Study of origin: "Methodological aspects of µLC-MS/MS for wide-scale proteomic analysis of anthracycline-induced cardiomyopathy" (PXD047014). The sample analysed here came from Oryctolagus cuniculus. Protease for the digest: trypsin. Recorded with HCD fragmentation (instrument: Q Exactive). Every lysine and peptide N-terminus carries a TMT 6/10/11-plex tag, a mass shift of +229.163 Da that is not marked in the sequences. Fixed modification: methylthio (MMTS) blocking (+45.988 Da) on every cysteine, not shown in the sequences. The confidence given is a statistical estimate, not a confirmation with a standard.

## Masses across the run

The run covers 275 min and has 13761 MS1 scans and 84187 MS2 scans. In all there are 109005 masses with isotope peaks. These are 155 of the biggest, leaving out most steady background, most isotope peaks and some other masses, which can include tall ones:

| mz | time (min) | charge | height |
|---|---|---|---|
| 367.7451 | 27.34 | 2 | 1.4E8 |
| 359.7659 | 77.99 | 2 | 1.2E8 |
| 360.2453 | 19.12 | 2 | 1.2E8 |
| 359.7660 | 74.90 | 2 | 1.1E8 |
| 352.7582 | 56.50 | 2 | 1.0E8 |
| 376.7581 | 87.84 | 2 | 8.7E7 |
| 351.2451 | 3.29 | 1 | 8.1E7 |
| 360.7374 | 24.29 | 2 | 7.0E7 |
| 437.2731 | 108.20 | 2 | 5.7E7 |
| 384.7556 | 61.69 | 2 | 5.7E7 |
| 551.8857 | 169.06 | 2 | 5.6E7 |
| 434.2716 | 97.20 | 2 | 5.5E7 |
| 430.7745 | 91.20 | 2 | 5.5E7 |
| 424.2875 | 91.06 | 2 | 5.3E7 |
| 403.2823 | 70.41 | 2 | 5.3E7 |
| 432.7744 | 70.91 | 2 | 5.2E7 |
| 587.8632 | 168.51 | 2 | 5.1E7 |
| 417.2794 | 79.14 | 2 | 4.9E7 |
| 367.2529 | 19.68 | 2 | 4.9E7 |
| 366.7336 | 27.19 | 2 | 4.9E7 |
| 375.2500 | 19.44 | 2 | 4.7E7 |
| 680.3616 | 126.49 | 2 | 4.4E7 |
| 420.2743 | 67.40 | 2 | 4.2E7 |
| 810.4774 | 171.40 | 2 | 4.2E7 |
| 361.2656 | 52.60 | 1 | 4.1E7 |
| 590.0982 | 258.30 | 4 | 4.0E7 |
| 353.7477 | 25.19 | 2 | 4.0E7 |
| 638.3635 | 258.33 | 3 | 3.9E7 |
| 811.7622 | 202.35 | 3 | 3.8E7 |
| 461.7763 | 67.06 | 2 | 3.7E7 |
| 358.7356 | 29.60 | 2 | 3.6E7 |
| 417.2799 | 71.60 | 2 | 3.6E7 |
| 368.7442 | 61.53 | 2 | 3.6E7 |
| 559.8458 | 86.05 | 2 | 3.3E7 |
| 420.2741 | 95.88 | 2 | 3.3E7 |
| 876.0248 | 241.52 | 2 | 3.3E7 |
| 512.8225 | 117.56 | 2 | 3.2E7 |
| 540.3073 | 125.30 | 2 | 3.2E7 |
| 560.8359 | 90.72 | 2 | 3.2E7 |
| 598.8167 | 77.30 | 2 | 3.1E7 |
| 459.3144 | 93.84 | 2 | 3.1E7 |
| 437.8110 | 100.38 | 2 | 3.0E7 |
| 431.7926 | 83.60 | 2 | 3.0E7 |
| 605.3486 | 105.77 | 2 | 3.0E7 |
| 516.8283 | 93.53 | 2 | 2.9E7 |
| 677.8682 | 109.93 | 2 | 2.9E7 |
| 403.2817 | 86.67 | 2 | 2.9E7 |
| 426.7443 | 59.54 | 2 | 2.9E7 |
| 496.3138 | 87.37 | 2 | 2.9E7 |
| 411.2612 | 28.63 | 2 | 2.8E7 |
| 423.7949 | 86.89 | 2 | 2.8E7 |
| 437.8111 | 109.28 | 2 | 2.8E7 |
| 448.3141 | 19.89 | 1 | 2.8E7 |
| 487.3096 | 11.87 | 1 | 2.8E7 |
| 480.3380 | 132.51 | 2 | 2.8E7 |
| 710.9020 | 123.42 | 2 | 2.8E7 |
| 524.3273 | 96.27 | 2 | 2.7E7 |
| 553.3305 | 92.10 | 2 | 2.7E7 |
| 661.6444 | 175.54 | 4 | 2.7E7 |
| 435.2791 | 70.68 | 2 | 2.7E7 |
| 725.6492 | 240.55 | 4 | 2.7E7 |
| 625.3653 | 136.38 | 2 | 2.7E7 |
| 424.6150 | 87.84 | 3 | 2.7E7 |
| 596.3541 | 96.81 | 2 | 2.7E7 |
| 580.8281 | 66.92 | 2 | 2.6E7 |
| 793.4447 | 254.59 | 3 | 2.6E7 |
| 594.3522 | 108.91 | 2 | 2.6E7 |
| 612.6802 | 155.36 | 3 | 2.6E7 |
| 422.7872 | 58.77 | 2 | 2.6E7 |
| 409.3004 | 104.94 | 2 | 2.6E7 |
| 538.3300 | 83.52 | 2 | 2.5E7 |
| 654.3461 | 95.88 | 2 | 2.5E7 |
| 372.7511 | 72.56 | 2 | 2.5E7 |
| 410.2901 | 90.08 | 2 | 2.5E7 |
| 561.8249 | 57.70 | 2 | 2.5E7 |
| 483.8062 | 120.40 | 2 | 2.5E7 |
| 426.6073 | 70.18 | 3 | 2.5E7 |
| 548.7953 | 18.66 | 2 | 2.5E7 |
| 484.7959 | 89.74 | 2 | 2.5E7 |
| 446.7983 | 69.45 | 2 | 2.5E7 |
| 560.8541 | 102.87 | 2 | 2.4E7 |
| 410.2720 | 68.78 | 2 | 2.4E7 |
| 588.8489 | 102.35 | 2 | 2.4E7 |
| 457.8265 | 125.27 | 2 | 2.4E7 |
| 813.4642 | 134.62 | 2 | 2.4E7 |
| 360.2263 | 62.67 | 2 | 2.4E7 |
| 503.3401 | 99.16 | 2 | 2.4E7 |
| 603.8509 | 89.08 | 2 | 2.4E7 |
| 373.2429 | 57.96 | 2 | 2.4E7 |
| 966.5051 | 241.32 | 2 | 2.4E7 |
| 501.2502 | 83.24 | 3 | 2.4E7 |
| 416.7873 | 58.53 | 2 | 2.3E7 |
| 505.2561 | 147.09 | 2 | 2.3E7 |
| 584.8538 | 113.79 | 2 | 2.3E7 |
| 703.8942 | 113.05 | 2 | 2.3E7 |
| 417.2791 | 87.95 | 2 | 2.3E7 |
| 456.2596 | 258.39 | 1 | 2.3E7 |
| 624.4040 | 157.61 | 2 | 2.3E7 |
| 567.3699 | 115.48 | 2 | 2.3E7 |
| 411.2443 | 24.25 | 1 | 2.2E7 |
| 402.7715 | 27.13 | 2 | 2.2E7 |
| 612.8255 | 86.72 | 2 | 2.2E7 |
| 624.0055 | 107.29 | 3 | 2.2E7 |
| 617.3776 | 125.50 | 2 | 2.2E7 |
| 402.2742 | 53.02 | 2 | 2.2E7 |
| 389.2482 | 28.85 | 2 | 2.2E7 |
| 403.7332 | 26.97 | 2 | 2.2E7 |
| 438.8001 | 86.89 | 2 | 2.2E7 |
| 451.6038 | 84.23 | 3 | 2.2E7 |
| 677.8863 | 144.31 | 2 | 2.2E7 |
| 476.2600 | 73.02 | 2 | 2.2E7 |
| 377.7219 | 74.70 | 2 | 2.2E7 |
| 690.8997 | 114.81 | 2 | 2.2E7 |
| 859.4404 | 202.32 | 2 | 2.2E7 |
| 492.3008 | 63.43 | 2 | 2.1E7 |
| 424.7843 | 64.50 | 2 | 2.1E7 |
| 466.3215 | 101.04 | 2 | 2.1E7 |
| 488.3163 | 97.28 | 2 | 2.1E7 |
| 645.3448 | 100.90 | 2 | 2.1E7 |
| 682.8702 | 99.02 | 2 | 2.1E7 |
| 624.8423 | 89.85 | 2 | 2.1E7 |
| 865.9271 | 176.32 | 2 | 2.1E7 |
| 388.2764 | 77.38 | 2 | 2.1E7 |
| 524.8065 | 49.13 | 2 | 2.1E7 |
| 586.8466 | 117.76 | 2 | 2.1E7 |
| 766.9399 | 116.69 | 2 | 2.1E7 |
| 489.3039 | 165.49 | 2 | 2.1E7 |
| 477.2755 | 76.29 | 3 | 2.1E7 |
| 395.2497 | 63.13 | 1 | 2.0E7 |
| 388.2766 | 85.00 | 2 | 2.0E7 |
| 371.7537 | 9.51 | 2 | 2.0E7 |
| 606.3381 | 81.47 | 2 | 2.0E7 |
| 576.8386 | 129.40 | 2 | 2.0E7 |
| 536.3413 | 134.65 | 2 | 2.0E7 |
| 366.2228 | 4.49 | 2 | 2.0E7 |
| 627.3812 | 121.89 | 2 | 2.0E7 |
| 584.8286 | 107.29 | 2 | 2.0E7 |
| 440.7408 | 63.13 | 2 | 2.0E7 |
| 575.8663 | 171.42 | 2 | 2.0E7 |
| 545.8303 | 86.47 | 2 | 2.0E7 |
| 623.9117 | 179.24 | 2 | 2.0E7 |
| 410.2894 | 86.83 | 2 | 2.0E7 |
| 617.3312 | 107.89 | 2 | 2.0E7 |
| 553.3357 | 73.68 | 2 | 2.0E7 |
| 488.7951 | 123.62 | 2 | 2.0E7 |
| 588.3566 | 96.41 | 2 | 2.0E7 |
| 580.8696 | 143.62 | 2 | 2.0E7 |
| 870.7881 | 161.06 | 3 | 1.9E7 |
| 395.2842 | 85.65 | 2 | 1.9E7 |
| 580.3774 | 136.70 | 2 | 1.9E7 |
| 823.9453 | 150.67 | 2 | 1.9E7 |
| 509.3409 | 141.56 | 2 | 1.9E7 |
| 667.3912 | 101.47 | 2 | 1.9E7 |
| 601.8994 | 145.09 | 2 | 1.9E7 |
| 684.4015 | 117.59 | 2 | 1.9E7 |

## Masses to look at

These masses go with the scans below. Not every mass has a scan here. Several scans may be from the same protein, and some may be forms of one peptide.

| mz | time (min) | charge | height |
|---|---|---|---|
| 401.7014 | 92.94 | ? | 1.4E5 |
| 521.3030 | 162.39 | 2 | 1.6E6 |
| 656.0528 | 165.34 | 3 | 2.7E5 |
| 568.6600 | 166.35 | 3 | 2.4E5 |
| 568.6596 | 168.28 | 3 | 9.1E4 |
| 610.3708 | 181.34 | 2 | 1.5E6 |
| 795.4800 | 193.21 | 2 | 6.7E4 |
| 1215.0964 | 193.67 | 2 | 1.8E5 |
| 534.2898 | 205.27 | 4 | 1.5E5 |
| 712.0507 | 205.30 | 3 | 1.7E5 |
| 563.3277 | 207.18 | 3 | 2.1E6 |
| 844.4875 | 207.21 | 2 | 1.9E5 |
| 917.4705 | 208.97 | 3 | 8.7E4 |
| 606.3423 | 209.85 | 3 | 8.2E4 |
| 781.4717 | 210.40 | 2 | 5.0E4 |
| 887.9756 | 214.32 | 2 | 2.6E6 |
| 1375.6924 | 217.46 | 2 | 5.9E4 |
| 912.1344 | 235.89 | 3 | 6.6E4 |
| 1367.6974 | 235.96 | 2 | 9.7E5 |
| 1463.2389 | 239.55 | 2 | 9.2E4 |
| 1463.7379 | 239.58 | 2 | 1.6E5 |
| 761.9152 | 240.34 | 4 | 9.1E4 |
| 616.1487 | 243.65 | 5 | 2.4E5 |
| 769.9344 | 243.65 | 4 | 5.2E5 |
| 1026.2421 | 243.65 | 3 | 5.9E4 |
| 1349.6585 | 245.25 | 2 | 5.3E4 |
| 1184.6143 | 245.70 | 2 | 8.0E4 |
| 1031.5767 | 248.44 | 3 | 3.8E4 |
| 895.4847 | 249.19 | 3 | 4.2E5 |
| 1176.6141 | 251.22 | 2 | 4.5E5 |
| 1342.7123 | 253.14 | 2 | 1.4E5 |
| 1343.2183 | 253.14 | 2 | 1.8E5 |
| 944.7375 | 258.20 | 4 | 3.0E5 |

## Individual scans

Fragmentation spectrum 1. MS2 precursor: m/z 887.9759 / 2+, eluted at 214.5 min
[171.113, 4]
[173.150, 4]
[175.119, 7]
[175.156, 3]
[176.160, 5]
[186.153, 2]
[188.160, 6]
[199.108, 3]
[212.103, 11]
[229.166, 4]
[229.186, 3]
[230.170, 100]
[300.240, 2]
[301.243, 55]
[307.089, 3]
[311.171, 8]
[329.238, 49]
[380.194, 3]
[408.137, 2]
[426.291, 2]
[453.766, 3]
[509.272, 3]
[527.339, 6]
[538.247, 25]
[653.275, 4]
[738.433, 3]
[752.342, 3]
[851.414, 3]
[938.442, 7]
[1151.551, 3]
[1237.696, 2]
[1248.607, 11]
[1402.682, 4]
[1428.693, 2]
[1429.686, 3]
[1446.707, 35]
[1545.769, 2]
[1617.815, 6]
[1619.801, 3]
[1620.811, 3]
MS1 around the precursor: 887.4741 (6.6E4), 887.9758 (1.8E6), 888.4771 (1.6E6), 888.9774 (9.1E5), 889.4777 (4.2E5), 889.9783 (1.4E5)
Peak labels: 175.119 -> y1 +R; 538.247 -> y4 +LTC; 653.275 -> y5 +D; 752.342 -> y6 +V; 851.414 -> y7 +V; 938.442 -> y8 +S; 1151.551 -> y10 +NV; 1248.607 -> y11 +P; 1446.707 -> y13 +PT; 329.238 -> b1 +V; 426.291 -> b2 +P; 527.339 -> b3 +T; 738.433 -> b5 +PN; 1237.696 -> b10; 307.089 -> y2-NH3; 408.137 -> y3-NH3; 1428.693 -> y13-H2O; 1429.686 -> y13-NH3; 301.243 -> a1; 171.113 -> internal-PT-CO; 199.108 -> internal-PT; 212.103 -> internal-PN; 311.171 -> internal-PNV; 509.272 -> internal-PTPNV; 230.170 -> whole tag
Sequences that fit:
  VPTPNVSVVDLTCR - secure, 99%

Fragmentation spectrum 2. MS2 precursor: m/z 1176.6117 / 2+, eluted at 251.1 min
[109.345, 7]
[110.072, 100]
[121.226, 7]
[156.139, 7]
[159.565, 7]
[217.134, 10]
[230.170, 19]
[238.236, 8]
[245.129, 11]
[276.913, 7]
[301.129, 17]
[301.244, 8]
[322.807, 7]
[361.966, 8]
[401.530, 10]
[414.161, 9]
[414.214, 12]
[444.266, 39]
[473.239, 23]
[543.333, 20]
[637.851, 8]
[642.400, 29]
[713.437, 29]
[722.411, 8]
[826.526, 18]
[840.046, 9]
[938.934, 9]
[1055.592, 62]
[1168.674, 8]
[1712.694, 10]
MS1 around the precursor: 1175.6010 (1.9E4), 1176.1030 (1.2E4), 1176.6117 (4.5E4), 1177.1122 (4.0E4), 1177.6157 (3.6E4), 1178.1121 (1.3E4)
Peak labels: 444.266 -> b2 +VD; 543.333 -> b3 +V; 642.400 -> b4 +V; 713.437 -> b5 +A; 826.526 -> b6 +I; 1055.592 -> b8 +ND; 301.244 -> a1; 217.134 -> internal-PF-CO; 245.129 -> internal-PF; 301.129 -> internal-HY; 414.214 -> internal-LHY; 473.239 -> internal-DPFI; 110.072 -> Imm-H; 230.170 -> whole tag
Sequences that fit:
  VDVVAINDPFIDLHYMVY - probable, 90%

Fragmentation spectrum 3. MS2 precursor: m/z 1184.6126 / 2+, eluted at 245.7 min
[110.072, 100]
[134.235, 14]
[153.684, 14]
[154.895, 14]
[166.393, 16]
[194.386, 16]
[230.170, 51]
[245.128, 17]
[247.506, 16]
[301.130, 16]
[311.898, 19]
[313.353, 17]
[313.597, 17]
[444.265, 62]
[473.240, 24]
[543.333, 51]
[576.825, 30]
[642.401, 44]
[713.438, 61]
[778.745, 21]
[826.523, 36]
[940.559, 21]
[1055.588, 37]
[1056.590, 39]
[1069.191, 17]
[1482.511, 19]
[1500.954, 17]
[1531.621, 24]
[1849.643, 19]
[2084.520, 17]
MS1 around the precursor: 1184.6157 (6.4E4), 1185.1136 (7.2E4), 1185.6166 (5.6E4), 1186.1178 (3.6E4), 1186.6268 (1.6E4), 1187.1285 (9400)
Against scan 2, the neutral mass is about 16.00 Da heavier. Shared peaks include scan 2's b2, b3, b4, b5, b6 and b8.
Peak labels: 444.265 -> b2 +VD; 543.333 -> b3 +V; 642.401 -> b4 +V; 713.438 -> b5 +A; 826.523 -> b6 +I; 940.559 -> b7 +N; 1055.588 -> b8 +D; 245.128 -> internal-PF; 301.130 -> internal-HY; 473.240 -> internal-DPFI; 110.072 -> Imm-H; 230.170 -> whole tag; 1056.590 -> b8 isotope
Sequences that fit:
  VDVVAINDPFIDLHYM[Oxidation]VY - favoured, 80%

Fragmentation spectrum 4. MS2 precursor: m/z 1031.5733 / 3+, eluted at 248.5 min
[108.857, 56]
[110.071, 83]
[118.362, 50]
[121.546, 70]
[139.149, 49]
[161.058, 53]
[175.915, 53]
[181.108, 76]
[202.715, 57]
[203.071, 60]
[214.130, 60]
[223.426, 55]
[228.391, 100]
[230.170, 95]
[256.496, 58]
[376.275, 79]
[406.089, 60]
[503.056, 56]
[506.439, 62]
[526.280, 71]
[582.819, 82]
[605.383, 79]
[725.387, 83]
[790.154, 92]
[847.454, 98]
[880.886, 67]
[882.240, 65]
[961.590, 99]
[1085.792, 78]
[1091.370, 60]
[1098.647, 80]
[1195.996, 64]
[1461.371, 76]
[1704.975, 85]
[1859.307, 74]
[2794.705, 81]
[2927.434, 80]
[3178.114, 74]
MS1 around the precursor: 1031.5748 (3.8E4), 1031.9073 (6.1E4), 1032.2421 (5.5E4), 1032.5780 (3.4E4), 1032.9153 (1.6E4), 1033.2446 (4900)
Peak labels: 376.275 -> y1 +K; 605.383 -> y3 +TQ; 961.590 -> y7; 1098.647 -> y8 +H; 847.454 -> b5; 526.280 -> b7(2+) +FG; 582.819 -> b8(2+) +I; 725.387 -> b11(2+) +VEG; 110.071 -> Imm-H; 230.170 -> whole tag
Sequences that fit:
  VIH[Oxidation]DHFGIVEGLMTTVHAITATQK - outside chance, 20%
  VIHDH[Oxidation]FGIVEGLMTTVHAITATQK - outside chance, 20%
Too few site-determining ions to place the modification firmly.

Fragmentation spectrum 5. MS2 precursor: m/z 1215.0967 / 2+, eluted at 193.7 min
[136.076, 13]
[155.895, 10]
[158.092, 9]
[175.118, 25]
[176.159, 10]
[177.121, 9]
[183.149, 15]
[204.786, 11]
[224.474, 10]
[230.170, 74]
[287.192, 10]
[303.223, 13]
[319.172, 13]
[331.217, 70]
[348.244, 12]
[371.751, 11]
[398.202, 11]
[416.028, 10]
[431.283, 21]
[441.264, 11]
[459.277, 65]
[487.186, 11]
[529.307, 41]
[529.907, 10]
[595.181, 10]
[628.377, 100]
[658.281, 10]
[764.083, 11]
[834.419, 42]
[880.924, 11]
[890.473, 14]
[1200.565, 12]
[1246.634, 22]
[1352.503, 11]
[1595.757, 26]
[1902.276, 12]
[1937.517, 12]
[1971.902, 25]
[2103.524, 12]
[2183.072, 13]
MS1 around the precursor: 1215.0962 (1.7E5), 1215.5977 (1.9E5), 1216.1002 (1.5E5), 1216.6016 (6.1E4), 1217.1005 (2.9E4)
Peak labels: 175.118 -> y1 +R; 319.172 -> y3 +GS; 529.307 -> y5 +PI; 628.377 -> y6 +V; 890.473 -> y8 +FD; 1246.634 -> y11 +QVE; 1595.757 -> y14 +AYD; 331.217 -> b1 +T; 459.277 -> b2 +Q; 834.419 -> b5 +PYD; 158.092 -> y1-NH3; 441.264 -> b2-H2O; 303.223 -> a1; 431.283 -> a2; 136.076 -> Imm-Y; 230.170 -> whole tag
Sequences that fit:
  TQPYDAYDQVEFDVPIGSR - secure, 99%

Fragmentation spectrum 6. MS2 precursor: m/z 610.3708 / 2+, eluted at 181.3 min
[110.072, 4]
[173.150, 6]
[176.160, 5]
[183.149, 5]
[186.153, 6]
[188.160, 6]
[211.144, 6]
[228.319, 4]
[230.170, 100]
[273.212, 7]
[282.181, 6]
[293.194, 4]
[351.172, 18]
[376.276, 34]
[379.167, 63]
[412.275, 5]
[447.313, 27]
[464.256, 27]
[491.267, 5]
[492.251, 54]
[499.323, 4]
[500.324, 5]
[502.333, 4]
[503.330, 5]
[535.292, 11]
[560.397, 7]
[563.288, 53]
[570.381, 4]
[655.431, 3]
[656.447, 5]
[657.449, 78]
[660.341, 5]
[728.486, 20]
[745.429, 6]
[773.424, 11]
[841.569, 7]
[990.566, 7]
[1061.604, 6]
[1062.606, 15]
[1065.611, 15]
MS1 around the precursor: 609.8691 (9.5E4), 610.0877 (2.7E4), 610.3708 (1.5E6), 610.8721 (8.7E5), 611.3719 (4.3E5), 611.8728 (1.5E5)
Peak labels: 376.276 -> y1 +K; 447.313 -> y2 +A; 560.397 -> y3 +L; 657.449 -> y4 +P; 728.486 -> y5 +A; 841.569 -> y6 +L; 379.167 -> b1 +C; 492.251 -> b2 +L; 563.288 -> b3 +A; 660.341 -> b4 +P; 773.424 -> b5 +L; 351.172 -> a1; 464.256 -> a2; 535.292 -> a3; 745.429 -> a5; 183.149 -> internal-PL-CO; 211.144 -> internal-PL; 282.181 -> internal-LAP; 230.170 -> whole tag
Sequences that fit:
  CLAPLAK - secure, 99%

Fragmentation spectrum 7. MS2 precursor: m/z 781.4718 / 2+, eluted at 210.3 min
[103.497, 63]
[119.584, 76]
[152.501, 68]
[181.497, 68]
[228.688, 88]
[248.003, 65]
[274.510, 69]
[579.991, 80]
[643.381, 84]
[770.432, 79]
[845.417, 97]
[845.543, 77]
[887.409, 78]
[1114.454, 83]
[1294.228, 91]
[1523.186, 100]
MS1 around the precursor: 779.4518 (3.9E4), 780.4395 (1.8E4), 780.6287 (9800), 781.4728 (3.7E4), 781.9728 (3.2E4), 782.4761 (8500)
Peak labels: no ion series assigned
Sequences that fit: no peptide assigned

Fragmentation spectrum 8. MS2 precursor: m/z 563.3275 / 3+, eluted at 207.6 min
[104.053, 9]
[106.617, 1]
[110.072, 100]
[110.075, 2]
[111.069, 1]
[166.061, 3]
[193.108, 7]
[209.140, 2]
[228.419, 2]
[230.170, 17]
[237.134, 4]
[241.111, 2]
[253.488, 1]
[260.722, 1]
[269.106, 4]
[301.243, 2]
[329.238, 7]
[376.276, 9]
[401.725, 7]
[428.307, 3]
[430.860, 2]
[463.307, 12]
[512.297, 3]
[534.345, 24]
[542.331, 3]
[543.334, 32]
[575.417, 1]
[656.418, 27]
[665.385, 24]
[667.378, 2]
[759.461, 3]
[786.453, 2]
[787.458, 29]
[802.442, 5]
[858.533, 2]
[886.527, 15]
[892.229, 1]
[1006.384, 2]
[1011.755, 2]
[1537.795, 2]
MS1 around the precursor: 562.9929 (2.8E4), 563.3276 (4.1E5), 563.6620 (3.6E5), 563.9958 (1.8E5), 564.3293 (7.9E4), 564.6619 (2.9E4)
Peak labels: 376.276 -> y1 +K; 463.307 -> y2 +S; 534.345 -> y3 +A; 665.385 -> y4 +M; 802.442 -> y5 +H; 401.725 -> y5(2+); 329.238 -> b1 +V; 428.307 -> b2 +V; 543.334 -> b3 +D; 656.418 -> b4 +L; 787.458 -> b5 +M; 886.527 -> b6 +V; 512.297 -> b7(2+) +H; 301.243 -> a1; 759.461 -> a5; 858.533 -> a6; 209.140 -> internal-VH-CO; 237.134 -> internal-VH; 241.111 -> internal-HM-CO; 269.106 -> internal-HM; 104.053 -> Imm-M; 110.072 -> Imm-H; 230.170 -> whole tag
Sequences that fit:
  VVDLMVHMASK - secure, 99%

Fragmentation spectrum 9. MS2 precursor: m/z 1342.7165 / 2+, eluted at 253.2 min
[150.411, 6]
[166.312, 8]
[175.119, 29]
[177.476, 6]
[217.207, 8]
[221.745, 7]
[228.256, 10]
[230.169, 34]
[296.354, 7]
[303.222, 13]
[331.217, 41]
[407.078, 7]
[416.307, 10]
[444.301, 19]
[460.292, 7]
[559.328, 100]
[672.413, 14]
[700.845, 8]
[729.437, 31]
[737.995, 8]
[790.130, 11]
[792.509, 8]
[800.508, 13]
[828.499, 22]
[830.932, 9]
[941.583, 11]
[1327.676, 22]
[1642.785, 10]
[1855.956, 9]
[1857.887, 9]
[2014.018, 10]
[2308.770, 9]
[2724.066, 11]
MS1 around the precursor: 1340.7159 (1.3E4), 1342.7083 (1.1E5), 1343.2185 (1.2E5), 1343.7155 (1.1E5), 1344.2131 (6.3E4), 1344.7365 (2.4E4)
Peak labels: 175.119 -> y1 +R; 1327.676 -> y12; 1642.785 -> y15 +AED; 331.217 -> b1 +T; 444.301 -> b2 +I; 559.328 -> b3 +D; 672.413 -> b4 +I; 729.437 -> b5 +G; 828.499 -> b6 +V; 941.583 -> b7 +I; 303.222 -> a1; 416.307 -> a2; 800.508 -> a6; 230.169 -> whole tag
Sequences that fit:
  TIDIGVITAEDALNYGFSGVMLR - probable, 90%

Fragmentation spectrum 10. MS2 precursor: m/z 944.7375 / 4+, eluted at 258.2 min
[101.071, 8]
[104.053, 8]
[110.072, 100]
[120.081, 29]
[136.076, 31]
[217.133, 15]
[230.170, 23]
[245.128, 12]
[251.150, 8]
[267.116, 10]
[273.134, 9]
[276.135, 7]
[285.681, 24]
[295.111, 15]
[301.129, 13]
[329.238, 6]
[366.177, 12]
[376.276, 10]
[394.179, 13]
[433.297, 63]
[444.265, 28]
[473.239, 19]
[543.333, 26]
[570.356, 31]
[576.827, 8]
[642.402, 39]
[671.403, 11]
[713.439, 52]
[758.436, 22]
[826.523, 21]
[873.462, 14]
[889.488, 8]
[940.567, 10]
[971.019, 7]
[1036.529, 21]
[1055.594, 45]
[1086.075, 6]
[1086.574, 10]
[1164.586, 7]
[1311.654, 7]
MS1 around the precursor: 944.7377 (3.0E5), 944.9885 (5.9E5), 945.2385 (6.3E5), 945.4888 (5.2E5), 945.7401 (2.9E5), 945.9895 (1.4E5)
Against scan 2, the neutral mass is about 1423.71 Da heavier. The peaks in common include that scan's b2, b3, b4, b5, b6 and b8.
Peak labels: 376.276 -> y1 +K; 433.297 -> y2 +G; 570.356 -> y3 +H; 285.681 -> y3(2+); 671.403 -> y4 +T; 758.436 -> y5 +S; 873.462 -> y6 +D; 1036.529 -> y7 +Y; 1164.586 -> y8 +Q; 1311.654 -> y9 +F; 329.238 -> b1 +V; 444.265 -> b2 +D; 543.333 -> b3 +V; 642.402 -> b4 +V; 713.439 -> b5 +A; 826.523 -> b6 +I; 940.567 -> b7 +N; 1055.594 -> b8 +D; 889.488 -> b14(2+); 971.019 -> b15(2+) +Y; 1086.075 -> b17(2+) +MV; 217.133 -> internal-PF-CO; 245.128 -> internal-PF; 251.150 -> internal-LH; 267.116 -> internal-YM-CO; 273.134 -> internal-HY-CO; 276.135 -> internal-FQ; 295.111 -> internal-YM; 301.129 -> internal-HY; 366.177 -> internal-DLH; 394.179 -> internal-YMV; 473.239 -> internal-DPFI; 101.071 -> Imm-Q; 104.053 -> Imm-M; 110.072 -> Imm-H; 120.081 -> Imm-F; 136.076 -> Imm-Y; 230.170 -> whole tag; 1086.574 -> b17(2+) isotope
Sequences that fit:
  VDVVAINDPFIDLHYMVYMFQYDSTHGK - probable, 90%

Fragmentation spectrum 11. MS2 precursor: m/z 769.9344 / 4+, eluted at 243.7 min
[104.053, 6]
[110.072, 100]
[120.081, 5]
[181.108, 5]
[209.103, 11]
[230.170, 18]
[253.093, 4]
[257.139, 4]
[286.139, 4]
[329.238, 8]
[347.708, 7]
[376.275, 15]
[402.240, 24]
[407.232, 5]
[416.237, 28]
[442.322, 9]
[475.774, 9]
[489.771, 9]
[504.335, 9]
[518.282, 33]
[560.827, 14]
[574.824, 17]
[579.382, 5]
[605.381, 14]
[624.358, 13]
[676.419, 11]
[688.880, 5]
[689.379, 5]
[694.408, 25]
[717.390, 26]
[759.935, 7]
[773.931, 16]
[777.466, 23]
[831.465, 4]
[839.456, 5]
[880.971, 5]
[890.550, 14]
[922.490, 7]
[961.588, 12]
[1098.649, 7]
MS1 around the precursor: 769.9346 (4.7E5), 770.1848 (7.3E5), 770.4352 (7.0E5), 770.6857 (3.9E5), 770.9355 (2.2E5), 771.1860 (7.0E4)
Peak labels: 376.275 -> y1 +K; 504.335 -> y2 +Q; 605.381 -> y3 +T; 676.419 -> y4 +A; 777.466 -> y5 +T; 890.550 -> y6 +I; 961.588 -> y7 +A; 1098.649 -> y8 +H; 329.238 -> b1 +V; 442.322 -> b2 +I; 579.382 -> b3 +H; 694.408 -> b4 +D; 347.708 -> b4(2+); 831.465 -> b5 +H; 416.237 -> b5(2+); 489.771 -> b6(2+) +F; 518.282 -> b7(2+) +G; 574.824 -> b8(2+) +I; 624.358 -> b9(2+) +V; 688.880 -> b10(2+) +E; 717.390 -> b11(2+) +G; 773.931 -> b12(2+) +L; 839.456 -> b13(2+) +M; 407.232 -> b5-H2O(2+); 880.971 -> b14-H2O(2+); 181.108 -> internal-HA-CO; 209.103 -> internal-HA; 253.093 -> internal-HD; 286.139 -> internal-VEG; 104.053 -> Imm-M; 110.072 -> Imm-H; 120.081 -> Imm-F; 230.170 -> whole tag; 689.379 -> b10(2+) isotope
Sequences that fit:
  VIHDHFGIVEGLMTTVHAITATQK - secure, 99%

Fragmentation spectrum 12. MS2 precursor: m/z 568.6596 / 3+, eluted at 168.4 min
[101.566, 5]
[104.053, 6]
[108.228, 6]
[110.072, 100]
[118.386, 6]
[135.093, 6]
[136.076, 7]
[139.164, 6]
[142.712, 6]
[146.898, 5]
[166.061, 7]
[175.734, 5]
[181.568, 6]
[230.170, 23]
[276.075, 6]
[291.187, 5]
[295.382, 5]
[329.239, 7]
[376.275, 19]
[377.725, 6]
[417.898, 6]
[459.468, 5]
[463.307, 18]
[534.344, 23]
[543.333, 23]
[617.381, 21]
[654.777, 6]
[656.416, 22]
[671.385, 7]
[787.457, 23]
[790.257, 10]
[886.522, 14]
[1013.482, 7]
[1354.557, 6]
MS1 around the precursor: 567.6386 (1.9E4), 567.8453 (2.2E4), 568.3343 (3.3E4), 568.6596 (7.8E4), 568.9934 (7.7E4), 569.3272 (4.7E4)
Relative to scan 8, the neutral mass is about 16.00 Da heavier. The peaks in common include scan 8's b1, b3, b4, b5, b6, y1, y2 and y3.
Peak labels: 376.275 -> y1 +K; 463.307 -> y2 +S; 534.344 -> y3 +A; 329.239 -> b1 +V; 543.333 -> b3 +VD; 656.416 -> b4 +L; 787.457 -> b5 +M; 886.522 -> b6 +V; 617.381 -> y4-CH4SO; 104.053 -> Imm-M; 110.072 -> Imm-H; 230.170 -> whole tag
Sequences that fit:
  VVDLMVHM[Oxidation]ASK - secure, 99%

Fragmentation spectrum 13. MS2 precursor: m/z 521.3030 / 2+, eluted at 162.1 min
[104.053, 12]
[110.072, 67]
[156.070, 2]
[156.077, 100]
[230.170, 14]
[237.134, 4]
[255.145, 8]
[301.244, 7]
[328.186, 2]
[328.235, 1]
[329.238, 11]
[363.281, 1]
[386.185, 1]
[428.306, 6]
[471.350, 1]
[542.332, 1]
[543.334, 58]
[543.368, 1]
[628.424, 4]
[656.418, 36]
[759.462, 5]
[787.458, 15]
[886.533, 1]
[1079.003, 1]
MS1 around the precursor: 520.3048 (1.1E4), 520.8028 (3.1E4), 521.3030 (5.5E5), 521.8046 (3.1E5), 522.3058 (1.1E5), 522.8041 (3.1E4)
Against scan 8, the neutral mass is about 646.37 Da lighter. The peaks in common include that scan's b1, b2, b3, b4, b5 and b6. Shifted by that mass: that scan's y5 to 156.077 (y1 here).
Peak labels: 156.077 -> y1 +H; 255.145 -> y2 +V; 386.185 -> y3 +M; 329.238 -> b1 +V; 428.306 -> b2 +V; 543.334 -> b3 +D; 656.418 -> b4 +L; 787.458 -> b5 +M; 886.533 -> b6 +V; 237.134 -> y2-H2O; 301.244 -> a1; 628.424 -> a4; 759.462 -> a5; 328.186 -> internal-VDL; 104.053 -> Imm-M; 110.072 -> Imm-H; 230.170 -> whole tag
Sequences that fit:
  VVDLMVH - secure, 99%

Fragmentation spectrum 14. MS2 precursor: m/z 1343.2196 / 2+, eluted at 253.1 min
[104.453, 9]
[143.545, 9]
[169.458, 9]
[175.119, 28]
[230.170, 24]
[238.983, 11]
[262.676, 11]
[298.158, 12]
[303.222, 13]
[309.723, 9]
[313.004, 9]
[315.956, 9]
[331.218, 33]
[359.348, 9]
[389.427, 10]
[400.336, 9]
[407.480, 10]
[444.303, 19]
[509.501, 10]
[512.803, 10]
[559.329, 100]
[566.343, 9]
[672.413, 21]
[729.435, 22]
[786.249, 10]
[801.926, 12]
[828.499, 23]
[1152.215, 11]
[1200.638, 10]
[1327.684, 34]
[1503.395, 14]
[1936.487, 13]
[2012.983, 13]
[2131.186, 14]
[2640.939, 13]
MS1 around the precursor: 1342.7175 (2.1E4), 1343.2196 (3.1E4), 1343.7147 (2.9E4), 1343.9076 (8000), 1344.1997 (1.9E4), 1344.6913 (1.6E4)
Peak labels: 175.119 -> y1 +R; 1327.684 -> y12; 331.218 -> b1 +T; 444.303 -> b2 +I; 559.329 -> b3 +D; 672.413 -> b4 +I; 729.435 -> b5 +G; 828.499 -> b6 +V; 303.222 -> a1; 230.170 -> whole tag
Sequences that fit:
  TIDIGVITAEDALNYGFSGVMLR via the M+1 peak - probable, 90%

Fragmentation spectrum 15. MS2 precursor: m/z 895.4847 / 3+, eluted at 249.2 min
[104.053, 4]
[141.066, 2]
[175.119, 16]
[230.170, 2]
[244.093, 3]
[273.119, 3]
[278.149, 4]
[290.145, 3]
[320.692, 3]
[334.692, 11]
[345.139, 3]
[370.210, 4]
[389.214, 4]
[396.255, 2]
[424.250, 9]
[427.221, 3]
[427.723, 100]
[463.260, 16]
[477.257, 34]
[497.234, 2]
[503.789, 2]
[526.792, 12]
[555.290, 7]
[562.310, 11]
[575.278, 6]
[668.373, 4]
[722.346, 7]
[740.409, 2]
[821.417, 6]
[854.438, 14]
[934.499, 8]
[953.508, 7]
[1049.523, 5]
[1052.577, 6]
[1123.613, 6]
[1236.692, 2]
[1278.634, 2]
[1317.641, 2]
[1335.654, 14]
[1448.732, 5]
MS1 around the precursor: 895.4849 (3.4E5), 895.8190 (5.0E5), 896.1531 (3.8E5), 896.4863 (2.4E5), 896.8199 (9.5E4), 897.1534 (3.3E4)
Peak labels: 175.119 -> y1 +R; 290.145 -> y2 +D; 389.214 -> y3 +V; 575.278 -> y5 +GE; 722.346 -> y6 +F; 821.417 -> y7 +V; 934.499 -> y8 +I; 1049.523 -> y9 +D; 1278.634 -> y11 +TQ; 1335.654 -> y12 +G; 1448.732 -> y13 +I; 424.250 -> b2 +GH; 555.290 -> b3 +M; 278.149 -> b3(2+); 668.373 -> b4 +L; 334.692 -> b4(2+); 370.210 -> b5(2+) +A; 854.438 -> b6 +D; 427.723 -> b6(2+); 953.508 -> b7 +V; 477.257 -> b7(2+); 1052.577 -> b8 +V; 526.792 -> b8(2+); 1123.613 -> b9 +A; 562.310 -> b9(2+); 1236.692 -> b10 +I; 273.119 -> y2-NH3; 1317.641 -> y12-H2O; 396.255 -> a2; 244.093 -> internal-QD; 345.139 -> internal-TQD; 104.053 -> Imm-M; 230.170 -> whole tag
Sequences that fit:
  GHMLADVVAIIGTQDIVFGEVDR - secure, 99%

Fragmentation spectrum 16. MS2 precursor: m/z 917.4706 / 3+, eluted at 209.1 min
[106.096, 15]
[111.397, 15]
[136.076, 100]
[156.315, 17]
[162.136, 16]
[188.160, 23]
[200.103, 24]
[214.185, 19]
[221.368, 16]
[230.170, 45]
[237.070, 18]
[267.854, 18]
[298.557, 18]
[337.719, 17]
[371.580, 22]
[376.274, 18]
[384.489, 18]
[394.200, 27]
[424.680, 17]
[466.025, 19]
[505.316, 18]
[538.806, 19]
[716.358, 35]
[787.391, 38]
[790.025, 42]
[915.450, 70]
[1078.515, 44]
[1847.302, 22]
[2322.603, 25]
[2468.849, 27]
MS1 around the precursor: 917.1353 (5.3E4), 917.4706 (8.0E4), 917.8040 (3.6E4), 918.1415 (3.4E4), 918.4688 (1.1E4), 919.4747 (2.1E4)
Peak labels: 376.274 -> y1 +K; 505.316 -> y2 +E; 716.358 -> b5; 787.391 -> b6 +A; 915.450 -> b7 +Q; 1078.515 -> b8 +Y; 200.103 -> internal-AGA; 136.076 -> Imm-Y; 230.170 -> whole tag
Sequences that fit:
  WGDAGAQYVVESTGVFTTM[Oxidation]EK - probable, 90%

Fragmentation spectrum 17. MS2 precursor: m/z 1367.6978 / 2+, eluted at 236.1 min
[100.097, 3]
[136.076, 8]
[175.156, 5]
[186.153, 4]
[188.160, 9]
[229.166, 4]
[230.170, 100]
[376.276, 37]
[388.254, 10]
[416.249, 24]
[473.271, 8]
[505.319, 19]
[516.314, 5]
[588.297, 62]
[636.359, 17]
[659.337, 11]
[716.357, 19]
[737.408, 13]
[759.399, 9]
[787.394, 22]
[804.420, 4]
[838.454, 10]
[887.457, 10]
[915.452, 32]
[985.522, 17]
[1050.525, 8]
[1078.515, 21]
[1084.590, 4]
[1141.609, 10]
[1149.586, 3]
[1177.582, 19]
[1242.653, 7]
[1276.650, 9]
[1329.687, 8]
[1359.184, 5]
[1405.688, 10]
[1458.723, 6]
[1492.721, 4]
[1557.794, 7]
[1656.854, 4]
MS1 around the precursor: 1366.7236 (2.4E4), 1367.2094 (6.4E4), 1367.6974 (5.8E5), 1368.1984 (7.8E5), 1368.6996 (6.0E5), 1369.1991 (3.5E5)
Against scan 16, this peptide measures about 16.01 Da lighter. The peaks in common include that scan's b5, b6, b7, b8, y1 and y2.
Peak labels: 376.276 -> y1 +K; 505.319 -> y2 +E; 636.359 -> y3 +M; 737.408 -> y4 +T; 838.454 -> y5 +T; 985.522 -> y6 +F; 1084.590 -> y7 +V; 1141.609 -> y8 +G; 1242.653 -> y9 +T; 1329.687 -> y10 +S; 1458.723 -> y11 +E; 1557.794 -> y12 +V; 1656.854 -> y13 +V; 416.249 -> b1 +W; 473.271 -> b2 +G; 588.297 -> b3 +D; 659.337 -> b4 +A; 716.357 -> b5 +G; 787.394 -> b6 +A; 915.452 -> b7 +Q; 1078.515 -> b8 +Y; 1177.582 -> b9 +V; 1276.650 -> b10 +V; 1405.688 -> b11 +E; 1492.721 -> b12 +S; 388.254 -> a1; 759.399 -> a6; 887.457 -> a7; 1050.525 -> a8; 1149.586 -> a9; 1359.184 -> precursor-NH3(2+); 136.076 -> Imm-Y; 230.170 -> whole tag
Sequences that fit:
  WGDAGAQYVVESTGVFTTMEK - secure, 99%

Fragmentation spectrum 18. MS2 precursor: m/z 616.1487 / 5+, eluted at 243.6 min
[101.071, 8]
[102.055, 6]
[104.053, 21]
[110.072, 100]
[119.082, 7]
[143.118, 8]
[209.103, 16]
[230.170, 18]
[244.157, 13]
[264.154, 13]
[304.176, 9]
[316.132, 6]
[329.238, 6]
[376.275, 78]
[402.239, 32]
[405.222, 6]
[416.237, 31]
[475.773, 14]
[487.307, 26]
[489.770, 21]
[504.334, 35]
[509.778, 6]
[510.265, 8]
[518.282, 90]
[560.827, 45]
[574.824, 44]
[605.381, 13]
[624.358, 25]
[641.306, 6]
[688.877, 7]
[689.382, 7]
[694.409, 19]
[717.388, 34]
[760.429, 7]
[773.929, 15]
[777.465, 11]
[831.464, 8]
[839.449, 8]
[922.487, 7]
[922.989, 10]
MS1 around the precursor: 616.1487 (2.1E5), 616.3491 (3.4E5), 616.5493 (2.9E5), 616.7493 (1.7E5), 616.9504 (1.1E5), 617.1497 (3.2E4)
The same neutral mass as scan 11, at another charge and at about the same time. The peaks in common include that scan's b10(2+), b11(2+), b12(2+), b13(2+), y1, y2, y3 and y5.
Peak labels: 376.275 -> y1 +K; 504.334 -> y2 +Q; 605.381 -> y3 +T; 777.465 -> y5 +TA; 329.238 -> b1 +V; 694.409 -> b4 +IHD; 831.464 -> b5 +H; 416.237 -> b5(2+); 489.770 -> b6(2+) +F; 518.282 -> b7(2+) +G; 574.824 -> b8(2+) +I; 624.358 -> b9(2+) +V; 688.877 -> b10(2+) +E; 717.388 -> b11(2+) +G; 773.929 -> b12(2+) +L; 839.449 -> b13(2+) +M; 487.307 -> y2-NH3; 244.157 -> y2-NH3(2+); 209.103 -> internal-HA; 101.071 -> Imm-Q; 102.055 -> Imm-E; 104.053 -> Imm-M; 110.072 -> Imm-H; 230.170 -> whole tag; 689.382 -> b10(2+) isotope
Sequences that fit:
  VIHDHFGIVEGLMTTVHAITATQK - secure, 99%

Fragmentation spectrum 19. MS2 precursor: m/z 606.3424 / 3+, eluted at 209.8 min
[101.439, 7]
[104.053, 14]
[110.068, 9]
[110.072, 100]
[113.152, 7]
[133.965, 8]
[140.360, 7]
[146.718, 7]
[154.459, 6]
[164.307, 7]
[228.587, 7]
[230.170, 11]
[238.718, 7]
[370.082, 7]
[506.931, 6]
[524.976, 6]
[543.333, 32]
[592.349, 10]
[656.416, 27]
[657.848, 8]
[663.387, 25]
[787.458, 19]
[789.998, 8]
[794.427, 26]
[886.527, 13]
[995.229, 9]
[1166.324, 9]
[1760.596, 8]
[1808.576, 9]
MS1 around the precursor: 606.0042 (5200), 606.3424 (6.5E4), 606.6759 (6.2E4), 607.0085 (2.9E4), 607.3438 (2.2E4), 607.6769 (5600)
Relative to scan 8, the neutral mass is about 129.04 Da heavier. The peaks in common include that scan's b3, b4, b5 and b6. Moved by the same mass: that scan's y2 to 592.349 (y3 here), y3 to 663.387 (y4 here), y4 to 794.427 (y5 here).
Peak labels: 592.349 -> y3 +SKE; 663.387 -> y4 +A; 794.427 -> y5 +M; 543.333 -> b3 +VVD; 656.416 -> b4 +L; 787.458 -> b5 +M; 886.527 -> b6 +V; 104.053 -> Imm-M; 110.072 -> Imm-H; 230.170 -> whole tag
Sequences that fit:
  VVDLMVHMASKE - secure, 99%

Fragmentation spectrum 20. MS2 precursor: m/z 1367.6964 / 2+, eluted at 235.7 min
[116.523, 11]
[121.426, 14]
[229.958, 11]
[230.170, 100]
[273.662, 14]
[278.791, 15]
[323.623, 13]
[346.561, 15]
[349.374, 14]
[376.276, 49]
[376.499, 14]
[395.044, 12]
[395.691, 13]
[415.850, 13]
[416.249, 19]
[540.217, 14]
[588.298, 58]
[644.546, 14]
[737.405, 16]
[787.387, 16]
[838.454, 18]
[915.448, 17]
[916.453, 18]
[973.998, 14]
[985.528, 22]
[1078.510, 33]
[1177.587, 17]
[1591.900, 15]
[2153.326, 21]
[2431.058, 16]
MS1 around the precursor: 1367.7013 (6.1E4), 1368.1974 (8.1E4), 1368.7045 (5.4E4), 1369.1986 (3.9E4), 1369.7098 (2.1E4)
Same precursor as scan 17 and at about the same time. The peaks in common include scan 17's b6, b7, b8, b9, y1, y4, y5 and y6.
Peak labels: 376.276 -> y1 +K; 737.405 -> y4 +TME; 838.454 -> y5 +T; 985.528 -> y6 +F; 416.249 -> b1 +W; 588.298 -> b3 +GD; 787.387 -> b6 +AGA; 915.448 -> b7 +Q; 1078.510 -> b8 +Y; 1177.587 -> b9 +V; 230.170 -> whole tag; 916.453 -> b7 isotope
Sequences that fit:
  WGDAGAQYVVESTGVFTTMEK - secure, 99%

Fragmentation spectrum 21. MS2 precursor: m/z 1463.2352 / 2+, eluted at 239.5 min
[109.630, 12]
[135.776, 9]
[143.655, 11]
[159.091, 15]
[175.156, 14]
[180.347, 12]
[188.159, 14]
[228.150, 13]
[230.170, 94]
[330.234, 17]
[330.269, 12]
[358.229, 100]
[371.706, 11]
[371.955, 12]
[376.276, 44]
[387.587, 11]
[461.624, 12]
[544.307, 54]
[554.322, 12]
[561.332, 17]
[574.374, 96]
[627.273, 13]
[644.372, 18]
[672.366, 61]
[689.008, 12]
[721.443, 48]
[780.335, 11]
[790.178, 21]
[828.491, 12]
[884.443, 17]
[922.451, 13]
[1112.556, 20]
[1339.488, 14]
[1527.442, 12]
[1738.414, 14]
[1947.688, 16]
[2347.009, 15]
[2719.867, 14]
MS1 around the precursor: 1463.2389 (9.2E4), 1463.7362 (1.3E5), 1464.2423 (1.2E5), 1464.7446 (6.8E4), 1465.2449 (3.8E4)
Peak labels: 376.276 -> y1 +K; 574.374 -> y3 +PT; 721.443 -> y4 +F; 358.229 -> b1 +Q; 544.307 -> b2 +W; 672.366 -> b3 +Q; 884.443 -> b5 +PD; 1112.556 -> b7 +VE; 330.234 -> a1; 644.372 -> a3; 627.273 -> internal-PDVEW; 159.091 -> Imm-W; 230.170 -> whole tag
Sequences that fit:
  QWQPDVEWAEQYGGAVMFPTK - probable, 90%

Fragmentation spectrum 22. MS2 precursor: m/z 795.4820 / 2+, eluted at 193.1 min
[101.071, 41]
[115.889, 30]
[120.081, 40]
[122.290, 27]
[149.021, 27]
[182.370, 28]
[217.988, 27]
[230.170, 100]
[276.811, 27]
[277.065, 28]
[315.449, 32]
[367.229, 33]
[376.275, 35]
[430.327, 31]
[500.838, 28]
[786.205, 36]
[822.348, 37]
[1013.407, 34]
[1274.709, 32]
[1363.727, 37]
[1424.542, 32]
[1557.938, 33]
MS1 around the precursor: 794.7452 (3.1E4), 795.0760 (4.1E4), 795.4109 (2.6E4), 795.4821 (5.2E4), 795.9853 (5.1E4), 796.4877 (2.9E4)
Peak labels: no ion series assigned
Sequences that fit: not identified

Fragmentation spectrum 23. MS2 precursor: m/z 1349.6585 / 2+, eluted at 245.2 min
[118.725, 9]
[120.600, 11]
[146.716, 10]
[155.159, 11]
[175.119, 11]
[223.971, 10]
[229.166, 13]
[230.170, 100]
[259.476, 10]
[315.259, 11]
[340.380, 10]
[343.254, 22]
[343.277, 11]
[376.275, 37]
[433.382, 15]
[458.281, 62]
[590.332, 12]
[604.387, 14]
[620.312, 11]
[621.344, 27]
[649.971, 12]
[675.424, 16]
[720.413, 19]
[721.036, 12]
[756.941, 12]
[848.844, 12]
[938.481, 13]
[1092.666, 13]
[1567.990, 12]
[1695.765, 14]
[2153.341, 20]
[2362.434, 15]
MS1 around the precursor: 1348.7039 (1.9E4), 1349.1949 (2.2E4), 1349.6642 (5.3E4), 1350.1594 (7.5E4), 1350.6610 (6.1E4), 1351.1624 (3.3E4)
Peak labels: 376.275 -> y1 +K; 604.387 -> y3 +VE; 675.424 -> y4 +A; 343.254 -> b1 +L; 458.281 -> b2 +D; 621.344 -> b3 +Y; 720.413 -> b4 +V; 938.481 -> b6 +SM; 315.259 -> a1; 230.170 -> whole tag
Sequences that fit:
  LDYVSMMCNEQAYSLAVEK - probable, 90%

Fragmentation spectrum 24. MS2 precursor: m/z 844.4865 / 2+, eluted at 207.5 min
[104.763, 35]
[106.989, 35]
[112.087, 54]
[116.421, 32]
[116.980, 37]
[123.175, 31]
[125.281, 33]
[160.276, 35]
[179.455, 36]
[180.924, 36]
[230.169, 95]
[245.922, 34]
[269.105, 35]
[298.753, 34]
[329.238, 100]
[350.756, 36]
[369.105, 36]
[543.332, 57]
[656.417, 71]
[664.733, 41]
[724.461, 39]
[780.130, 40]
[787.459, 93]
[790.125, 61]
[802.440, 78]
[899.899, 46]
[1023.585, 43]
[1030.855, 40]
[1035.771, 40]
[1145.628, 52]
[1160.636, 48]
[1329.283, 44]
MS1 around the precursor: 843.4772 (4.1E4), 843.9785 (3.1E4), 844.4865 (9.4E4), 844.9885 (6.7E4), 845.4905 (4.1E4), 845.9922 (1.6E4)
The same neutral mass as scan 8, at another charge and at about the same time. Shared peaks include scan 8's b1, b3, b4, b5 and y5.
Peak labels: 802.440 -> y5; 1145.628 -> y8 +LMV; 329.238 -> b1 +V; 543.332 -> b3 +VD; 656.417 -> b4 +L; 787.459 -> b5 +M; 1023.585 -> b7 +VH; 230.169 -> whole tag
Sequences that fit:
  VVDLMVHMASK - secure, 99%

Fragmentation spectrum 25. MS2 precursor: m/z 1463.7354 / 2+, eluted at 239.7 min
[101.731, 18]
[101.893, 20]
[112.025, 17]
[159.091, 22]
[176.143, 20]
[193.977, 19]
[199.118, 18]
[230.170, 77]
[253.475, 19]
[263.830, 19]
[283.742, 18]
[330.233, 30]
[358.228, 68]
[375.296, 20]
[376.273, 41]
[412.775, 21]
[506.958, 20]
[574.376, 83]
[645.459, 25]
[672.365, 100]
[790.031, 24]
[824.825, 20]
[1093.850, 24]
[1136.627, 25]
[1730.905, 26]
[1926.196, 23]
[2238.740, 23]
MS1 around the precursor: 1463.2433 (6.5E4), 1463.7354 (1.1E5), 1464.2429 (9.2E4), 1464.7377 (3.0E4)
Peak labels: 376.273 -> y1 +K; 574.376 -> y3 +PT; 1136.627 -> y9; 358.228 -> b1 +Q; 672.365 -> b3 +WQ; 330.233 -> a1; 159.091 -> Imm-W; 230.170 -> whole tag
Sequences that fit:
  QWQPDVEWAEQYGGAVMFPTK via the M+1 peak - favoured, 65%
  QWQPDVEWAEQ[Deamidated]YGGAVMFPTK - outside chance, 15%
The 1 Da shift has two readings: isotope or deamidation.

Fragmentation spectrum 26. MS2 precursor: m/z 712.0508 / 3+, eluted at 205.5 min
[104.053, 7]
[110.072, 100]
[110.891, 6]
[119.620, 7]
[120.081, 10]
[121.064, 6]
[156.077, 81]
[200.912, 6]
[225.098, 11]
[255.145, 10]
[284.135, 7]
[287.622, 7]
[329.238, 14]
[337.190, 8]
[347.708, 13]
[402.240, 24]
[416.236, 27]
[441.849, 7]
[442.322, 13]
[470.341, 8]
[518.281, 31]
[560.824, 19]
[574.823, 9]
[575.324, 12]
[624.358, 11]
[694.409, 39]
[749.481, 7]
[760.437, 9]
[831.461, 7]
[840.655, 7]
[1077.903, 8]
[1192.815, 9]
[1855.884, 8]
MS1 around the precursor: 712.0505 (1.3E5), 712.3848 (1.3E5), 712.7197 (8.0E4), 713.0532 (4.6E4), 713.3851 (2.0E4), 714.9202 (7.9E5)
Compared with scan 18, the neutral mass is about 942.58 Da lighter. The peaks in common include that scan's b1, b4, b5, b5(2+), b7(2+), b8(2+) and b9(2+).
Peak labels: 156.077 -> y1 +H; 255.145 -> y2 +V; 329.238 -> b1 +V; 442.322 -> b2 +I; 694.409 -> b4 +HD; 347.708 -> b4(2+); 831.461 -> b5 +H; 416.236 -> b5(2+); 518.281 -> b7(2+) +FG; 574.823 -> b8(2+) +I; 624.358 -> b9(2+) +V; 104.053 -> Imm-M; 110.072 -> Imm-H; 120.081 -> Imm-F; 575.324 -> b8(2+) isotope
Sequences that fit:
  VIHDHFGIVEGLMTTVH - secure, 99%

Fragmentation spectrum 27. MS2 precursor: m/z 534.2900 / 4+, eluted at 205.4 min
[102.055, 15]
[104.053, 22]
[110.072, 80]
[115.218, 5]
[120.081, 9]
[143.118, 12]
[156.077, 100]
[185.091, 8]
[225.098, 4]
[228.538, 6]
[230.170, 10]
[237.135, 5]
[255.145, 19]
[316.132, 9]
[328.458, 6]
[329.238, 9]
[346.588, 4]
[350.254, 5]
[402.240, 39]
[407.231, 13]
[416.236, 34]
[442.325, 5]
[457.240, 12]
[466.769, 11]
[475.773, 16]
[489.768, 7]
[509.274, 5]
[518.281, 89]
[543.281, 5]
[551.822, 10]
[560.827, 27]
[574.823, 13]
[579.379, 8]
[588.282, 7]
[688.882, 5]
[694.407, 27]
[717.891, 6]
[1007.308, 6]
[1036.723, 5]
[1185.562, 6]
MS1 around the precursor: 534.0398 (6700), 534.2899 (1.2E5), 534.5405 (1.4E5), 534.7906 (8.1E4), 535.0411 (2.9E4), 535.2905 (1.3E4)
The same neutral mass as scan 26, in a different charge state and at about the same time. The peaks in common include scan 26's b1, b2, b4, b5(2+), b7(2+), b8(2+), y1 and y2.
Peak labels: 156.077 -> y1 +H; 255.145 -> y2 +V; 457.240 -> y4 +TT; 588.282 -> y5 +M; 329.238 -> b1 +V; 442.325 -> b2 +I; 579.379 -> b3 +H; 694.407 -> b4 +D; 416.236 -> b5(2+) +H; 489.768 -> b6(2+) +F; 518.281 -> b7(2+) +G; 574.823 -> b8(2+) +I; 688.882 -> b10(2+) +VE; 237.135 -> y2-H2O; 407.231 -> b5-H2O(2+); 509.274 -> b7-H2O(2+); 102.055 -> Imm-E; 104.053 -> Imm-M; 110.072 -> Imm-H; 120.081 -> Imm-F; 230.170 -> whole tag
Sequences that fit:
  VIHDHFGIVEGLMTTVH - secure, 99%

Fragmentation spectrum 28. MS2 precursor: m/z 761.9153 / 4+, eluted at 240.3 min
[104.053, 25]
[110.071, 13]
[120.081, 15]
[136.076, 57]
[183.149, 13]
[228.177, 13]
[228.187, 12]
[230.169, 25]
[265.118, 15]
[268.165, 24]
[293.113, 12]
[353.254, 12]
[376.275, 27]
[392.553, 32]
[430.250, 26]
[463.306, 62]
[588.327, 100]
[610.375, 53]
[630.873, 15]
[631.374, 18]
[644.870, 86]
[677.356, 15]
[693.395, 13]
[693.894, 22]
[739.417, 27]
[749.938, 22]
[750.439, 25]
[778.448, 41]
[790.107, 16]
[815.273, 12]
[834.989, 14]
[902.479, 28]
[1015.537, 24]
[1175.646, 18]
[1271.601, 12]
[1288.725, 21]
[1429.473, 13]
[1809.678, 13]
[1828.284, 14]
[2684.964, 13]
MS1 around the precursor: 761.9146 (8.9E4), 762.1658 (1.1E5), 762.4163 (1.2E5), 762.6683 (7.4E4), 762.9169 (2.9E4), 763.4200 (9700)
Peak labels: 376.275 -> y1 +K; 463.306 -> y2 +S; 610.375 -> y3 +F; 739.417 -> y4 +E; 902.479 -> y5 +Y; 1175.646 -> b9; 588.327 -> b9(2+); 392.553 -> b9(3+); 1288.725 -> b10 +L; 644.870 -> b10(2+); 430.250 -> b10(3+); 693.395 -> b11(2+) +P; 749.938 -> b12(2+) +L; 778.448 -> b13(2+) +G; 834.989 -> b14(2+) +L; 1015.537 -> b17(2+) +MDD; 677.356 -> b17(3+); 265.118 -> internal-YE-CO; 268.165 -> internal-PLG; 293.113 -> internal-YE; 104.053 -> Imm-M; 110.071 -> Imm-H; 120.081 -> Imm-F; 136.076 -> Imm-Y; 230.169 -> whole tag; 693.894 -> b11(2+) isotope; 750.439 -> b12(2+) isotope
Sequences that fit:
  VRPGGVHQDLPLGLMDDIYEFSK - secure, 99%

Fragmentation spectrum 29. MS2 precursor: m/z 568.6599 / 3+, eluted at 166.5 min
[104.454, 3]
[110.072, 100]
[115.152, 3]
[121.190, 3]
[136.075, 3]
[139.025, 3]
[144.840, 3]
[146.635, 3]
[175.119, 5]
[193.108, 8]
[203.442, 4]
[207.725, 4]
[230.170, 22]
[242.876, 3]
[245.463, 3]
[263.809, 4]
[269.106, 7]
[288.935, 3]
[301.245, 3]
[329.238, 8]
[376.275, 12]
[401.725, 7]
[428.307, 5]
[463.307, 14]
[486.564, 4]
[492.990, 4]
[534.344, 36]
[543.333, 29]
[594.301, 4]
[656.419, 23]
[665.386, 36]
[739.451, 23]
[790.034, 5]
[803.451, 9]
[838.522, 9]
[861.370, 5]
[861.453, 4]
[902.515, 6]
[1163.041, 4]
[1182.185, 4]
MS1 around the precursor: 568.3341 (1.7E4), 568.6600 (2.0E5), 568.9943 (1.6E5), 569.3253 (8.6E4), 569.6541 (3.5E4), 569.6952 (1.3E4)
The same precursor as scan 12, but 2 min earlier. A modification may sit on another residue here, which would move the fragments between the two sites. Shared peaks include scan 12's b1, b3, b4, y1, y2 and y3.
Peak labels: 376.275 -> y1 +K; 463.307 -> y2 +S; 534.344 -> y3 +A; 665.386 -> y4 +M; 401.725 -> y5(2+) +H; 329.238 -> b1 +V; 428.307 -> b2 +V; 543.333 -> b3 +D; 656.419 -> b4 +L; 803.451 -> b5 +M[Oxidation]; 902.515 -> b6 +V; 739.451 -> b5-CH4SO; 838.522 -> b6-CH4SO; 301.245 -> a1; 269.106 -> internal-HM; 110.072 -> Imm-H; 230.170 -> whole tag
Sequences that fit:
  VVDLM[Oxidation]VHMASK - secure, 99%

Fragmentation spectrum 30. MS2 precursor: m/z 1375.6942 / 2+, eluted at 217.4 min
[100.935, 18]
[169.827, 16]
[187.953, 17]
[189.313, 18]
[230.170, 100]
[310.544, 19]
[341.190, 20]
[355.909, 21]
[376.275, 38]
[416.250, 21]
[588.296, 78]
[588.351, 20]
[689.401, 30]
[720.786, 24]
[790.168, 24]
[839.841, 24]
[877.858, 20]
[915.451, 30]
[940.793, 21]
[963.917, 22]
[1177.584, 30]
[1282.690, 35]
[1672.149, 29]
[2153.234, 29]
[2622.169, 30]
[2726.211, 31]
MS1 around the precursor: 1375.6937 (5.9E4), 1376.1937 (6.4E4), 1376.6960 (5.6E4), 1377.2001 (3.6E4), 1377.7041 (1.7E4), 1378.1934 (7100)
Compared with scan 17, this peptide measures about 15.99 Da heavier. Recurring here: scan 17's b1, b3, b7, b9 and y1.
Peak labels: 376.275 -> y1 +K; 416.250 -> b1 +W; 588.296 -> b3 +GD; 915.451 -> b7; 1177.584 -> b9 +YV; 588.351 -> y3-CH4SO; 689.401 -> y4-CH4SO; 230.170 -> whole tag
Sequences that fit:
  WGDAGAQYVVESTGVFTTM[Oxidation]EK - probable, 90%

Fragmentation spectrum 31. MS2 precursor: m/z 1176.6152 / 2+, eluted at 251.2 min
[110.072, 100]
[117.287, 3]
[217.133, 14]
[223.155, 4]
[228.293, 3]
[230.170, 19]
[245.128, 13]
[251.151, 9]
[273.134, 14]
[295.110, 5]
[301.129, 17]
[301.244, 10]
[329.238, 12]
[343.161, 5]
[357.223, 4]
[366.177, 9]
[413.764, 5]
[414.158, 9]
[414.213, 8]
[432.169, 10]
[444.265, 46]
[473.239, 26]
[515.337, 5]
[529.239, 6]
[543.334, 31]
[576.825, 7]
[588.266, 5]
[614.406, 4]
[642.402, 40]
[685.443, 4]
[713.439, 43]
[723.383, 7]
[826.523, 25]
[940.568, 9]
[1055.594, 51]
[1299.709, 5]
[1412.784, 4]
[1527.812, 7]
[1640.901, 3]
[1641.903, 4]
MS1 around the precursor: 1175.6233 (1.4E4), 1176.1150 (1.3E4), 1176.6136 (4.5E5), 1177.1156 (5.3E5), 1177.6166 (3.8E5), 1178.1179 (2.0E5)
Same precursor as scan 2 and at about the same time. Recurring here: that scan's b2, b3, b4, b5, b6 and b8.
Peak labels: 329.238 -> b1 +V; 444.265 -> b2 +D; 543.334 -> b3 +V; 642.402 -> b4 +V; 713.439 -> b5 +A; 826.523 -> b6 +I; 940.568 -> b7 +N; 1055.594 -> b8 +D; 1299.709 -> b10 +PF; 1527.812 -> b12 +ID; 1640.901 -> b13 +L; 301.244 -> a1; 515.337 -> a3; 614.406 -> a4; 685.443 -> a5; 217.133 -> internal-PF-CO; 223.155 -> internal-LH-CO; 245.128 -> internal-PF; 251.151 -> internal-LH; 273.134 -> internal-HY-CO; 295.110 -> internal-YM; 301.129 -> internal-HY; 343.161 -> internal-IND; 366.177 -> internal-DLH; 414.213 -> internal-LHY; 432.169 -> internal-HYM; 473.239 -> internal-DPFI; 529.239 -> internal-DLHY; 723.383 -> internal-PFIDLH; 110.072 -> Imm-H; 230.170 -> whole tag; 1641.903 -> b13 isotope
Sequences that fit:
  VDVVAINDPFIDLHYMVY - secure, 99%

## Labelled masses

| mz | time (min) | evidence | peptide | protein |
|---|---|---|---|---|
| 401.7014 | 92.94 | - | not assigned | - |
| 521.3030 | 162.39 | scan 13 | VVDLMVH | GAPDH |
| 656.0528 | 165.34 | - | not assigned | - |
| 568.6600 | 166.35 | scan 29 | VVDLM[Oxidation]VHMASK | GAPDH |
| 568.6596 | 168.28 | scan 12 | VVDLMVHM[Oxidation]ASK | GAPDH |
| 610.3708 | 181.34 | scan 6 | CLAPLAK | GAPDH |
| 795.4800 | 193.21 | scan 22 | not assigned | - |
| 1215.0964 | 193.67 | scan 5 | TQPYDAYDQVEFDVPIGSR | NDUFS2 |
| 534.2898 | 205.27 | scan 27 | VIHDHFGIVEGLMTTVH | GAPDH |
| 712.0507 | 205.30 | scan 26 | VIHDHFGIVEGLMTTVH | GAPDH |
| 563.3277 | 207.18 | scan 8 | VVDLMVHMASK | GAPDH |
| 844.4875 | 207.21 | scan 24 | VVDLMVHMASK | GAPDH |
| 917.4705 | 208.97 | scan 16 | WGDAGAQYVVESTGVFTTM[Oxidation]EK | a variant or close relative of GAPDH |
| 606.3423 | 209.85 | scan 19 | VVDLMVHMASKE | GAPDH |
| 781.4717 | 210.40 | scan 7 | not assigned | - |
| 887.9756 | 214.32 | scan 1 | VPTPNVSVVDLTCR | GAPDH |
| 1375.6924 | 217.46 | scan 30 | WGDAGAQYVVESTGVFTTM[Oxidation]EK | a variant or close relative of GAPDH |
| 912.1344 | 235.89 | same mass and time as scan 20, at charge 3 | WGDAGAQYVVESTGVFTTMEK | a variant or close relative of GAPDH |
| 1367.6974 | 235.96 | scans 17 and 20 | WGDAGAQYVVESTGVFTTMEK | a variant or close relative of GAPDH |
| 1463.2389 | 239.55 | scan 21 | QWQPDVEWAEQYGGAVMFPTK | NDUFS2 |
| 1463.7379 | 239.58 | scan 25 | QWQPDVEWAEQYGGAVMFPTK via the M+1 peak (uncertain) | NDUFS2, if the peptide is right |
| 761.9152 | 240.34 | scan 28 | VRPGGVHQDLPLGLMDDIYEFSK | NDUFS2 |
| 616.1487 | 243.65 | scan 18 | VIHDHFGIVEGLMTTVHAITATQK | GAPDH |
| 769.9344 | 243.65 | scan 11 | VIHDHFGIVEGLMTTVHAITATQK | GAPDH |
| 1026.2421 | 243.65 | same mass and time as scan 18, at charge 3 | VIHDHFGIVEGLMTTVHAITATQK | GAPDH |
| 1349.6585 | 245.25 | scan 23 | LDYVSMMCNEQAYSLAVEK | NDUFS2 |
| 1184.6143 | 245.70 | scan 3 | VDVVAINDPFIDLHYM[Oxidation]VY (uncertain) | GAPDH, if the peptide is right |
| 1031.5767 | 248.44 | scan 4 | VIH[Oxidation]DHFGIVEGLMTTVHAITATQK (only a guess) | GAPDH, if the peptide is right |
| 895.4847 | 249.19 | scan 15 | GHMLADVVAIIGTQDIVFGEVDR | NDUFS2 |
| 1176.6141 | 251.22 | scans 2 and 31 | VDVVAINDPFIDLHYMVY | GAPDH |
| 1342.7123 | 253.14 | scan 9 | TIDIGVITAEDALNYGFSGVMLR | NDUFS2 |
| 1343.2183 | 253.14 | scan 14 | TIDIGVITAEDALNYGFSGVMLR via the M+1 peak | NDUFS2 |
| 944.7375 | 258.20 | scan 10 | VDVVAINDPFIDLHYMVYMFQYDSTHGK | GAPDH |

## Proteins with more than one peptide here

- Scans 1, 2, 6, 8, 10, 11, 12, 13, 16, 17, 18, 19, 20, 24, 26, 27, 29, 30 and 31: 10 peptides of Glyceraldehyde-3-phosphate dehydrogenase (GAPDH, P46406) or of its close relatives. Scans 3 and 4 may belong here too.
- Scans 5, 9, 14, 15, 21, 23 and 28: 6 peptides of NADH dehydrogenase [ubiquinone] iron-sulfur protein 2, mitochondrial (NDUFS2, G1T5J9). These scans cover residues 36-56, 139-157, 227-249, 272-294, 305-323 and 441-463 of its 463 residues. Scan 25 may belong here too.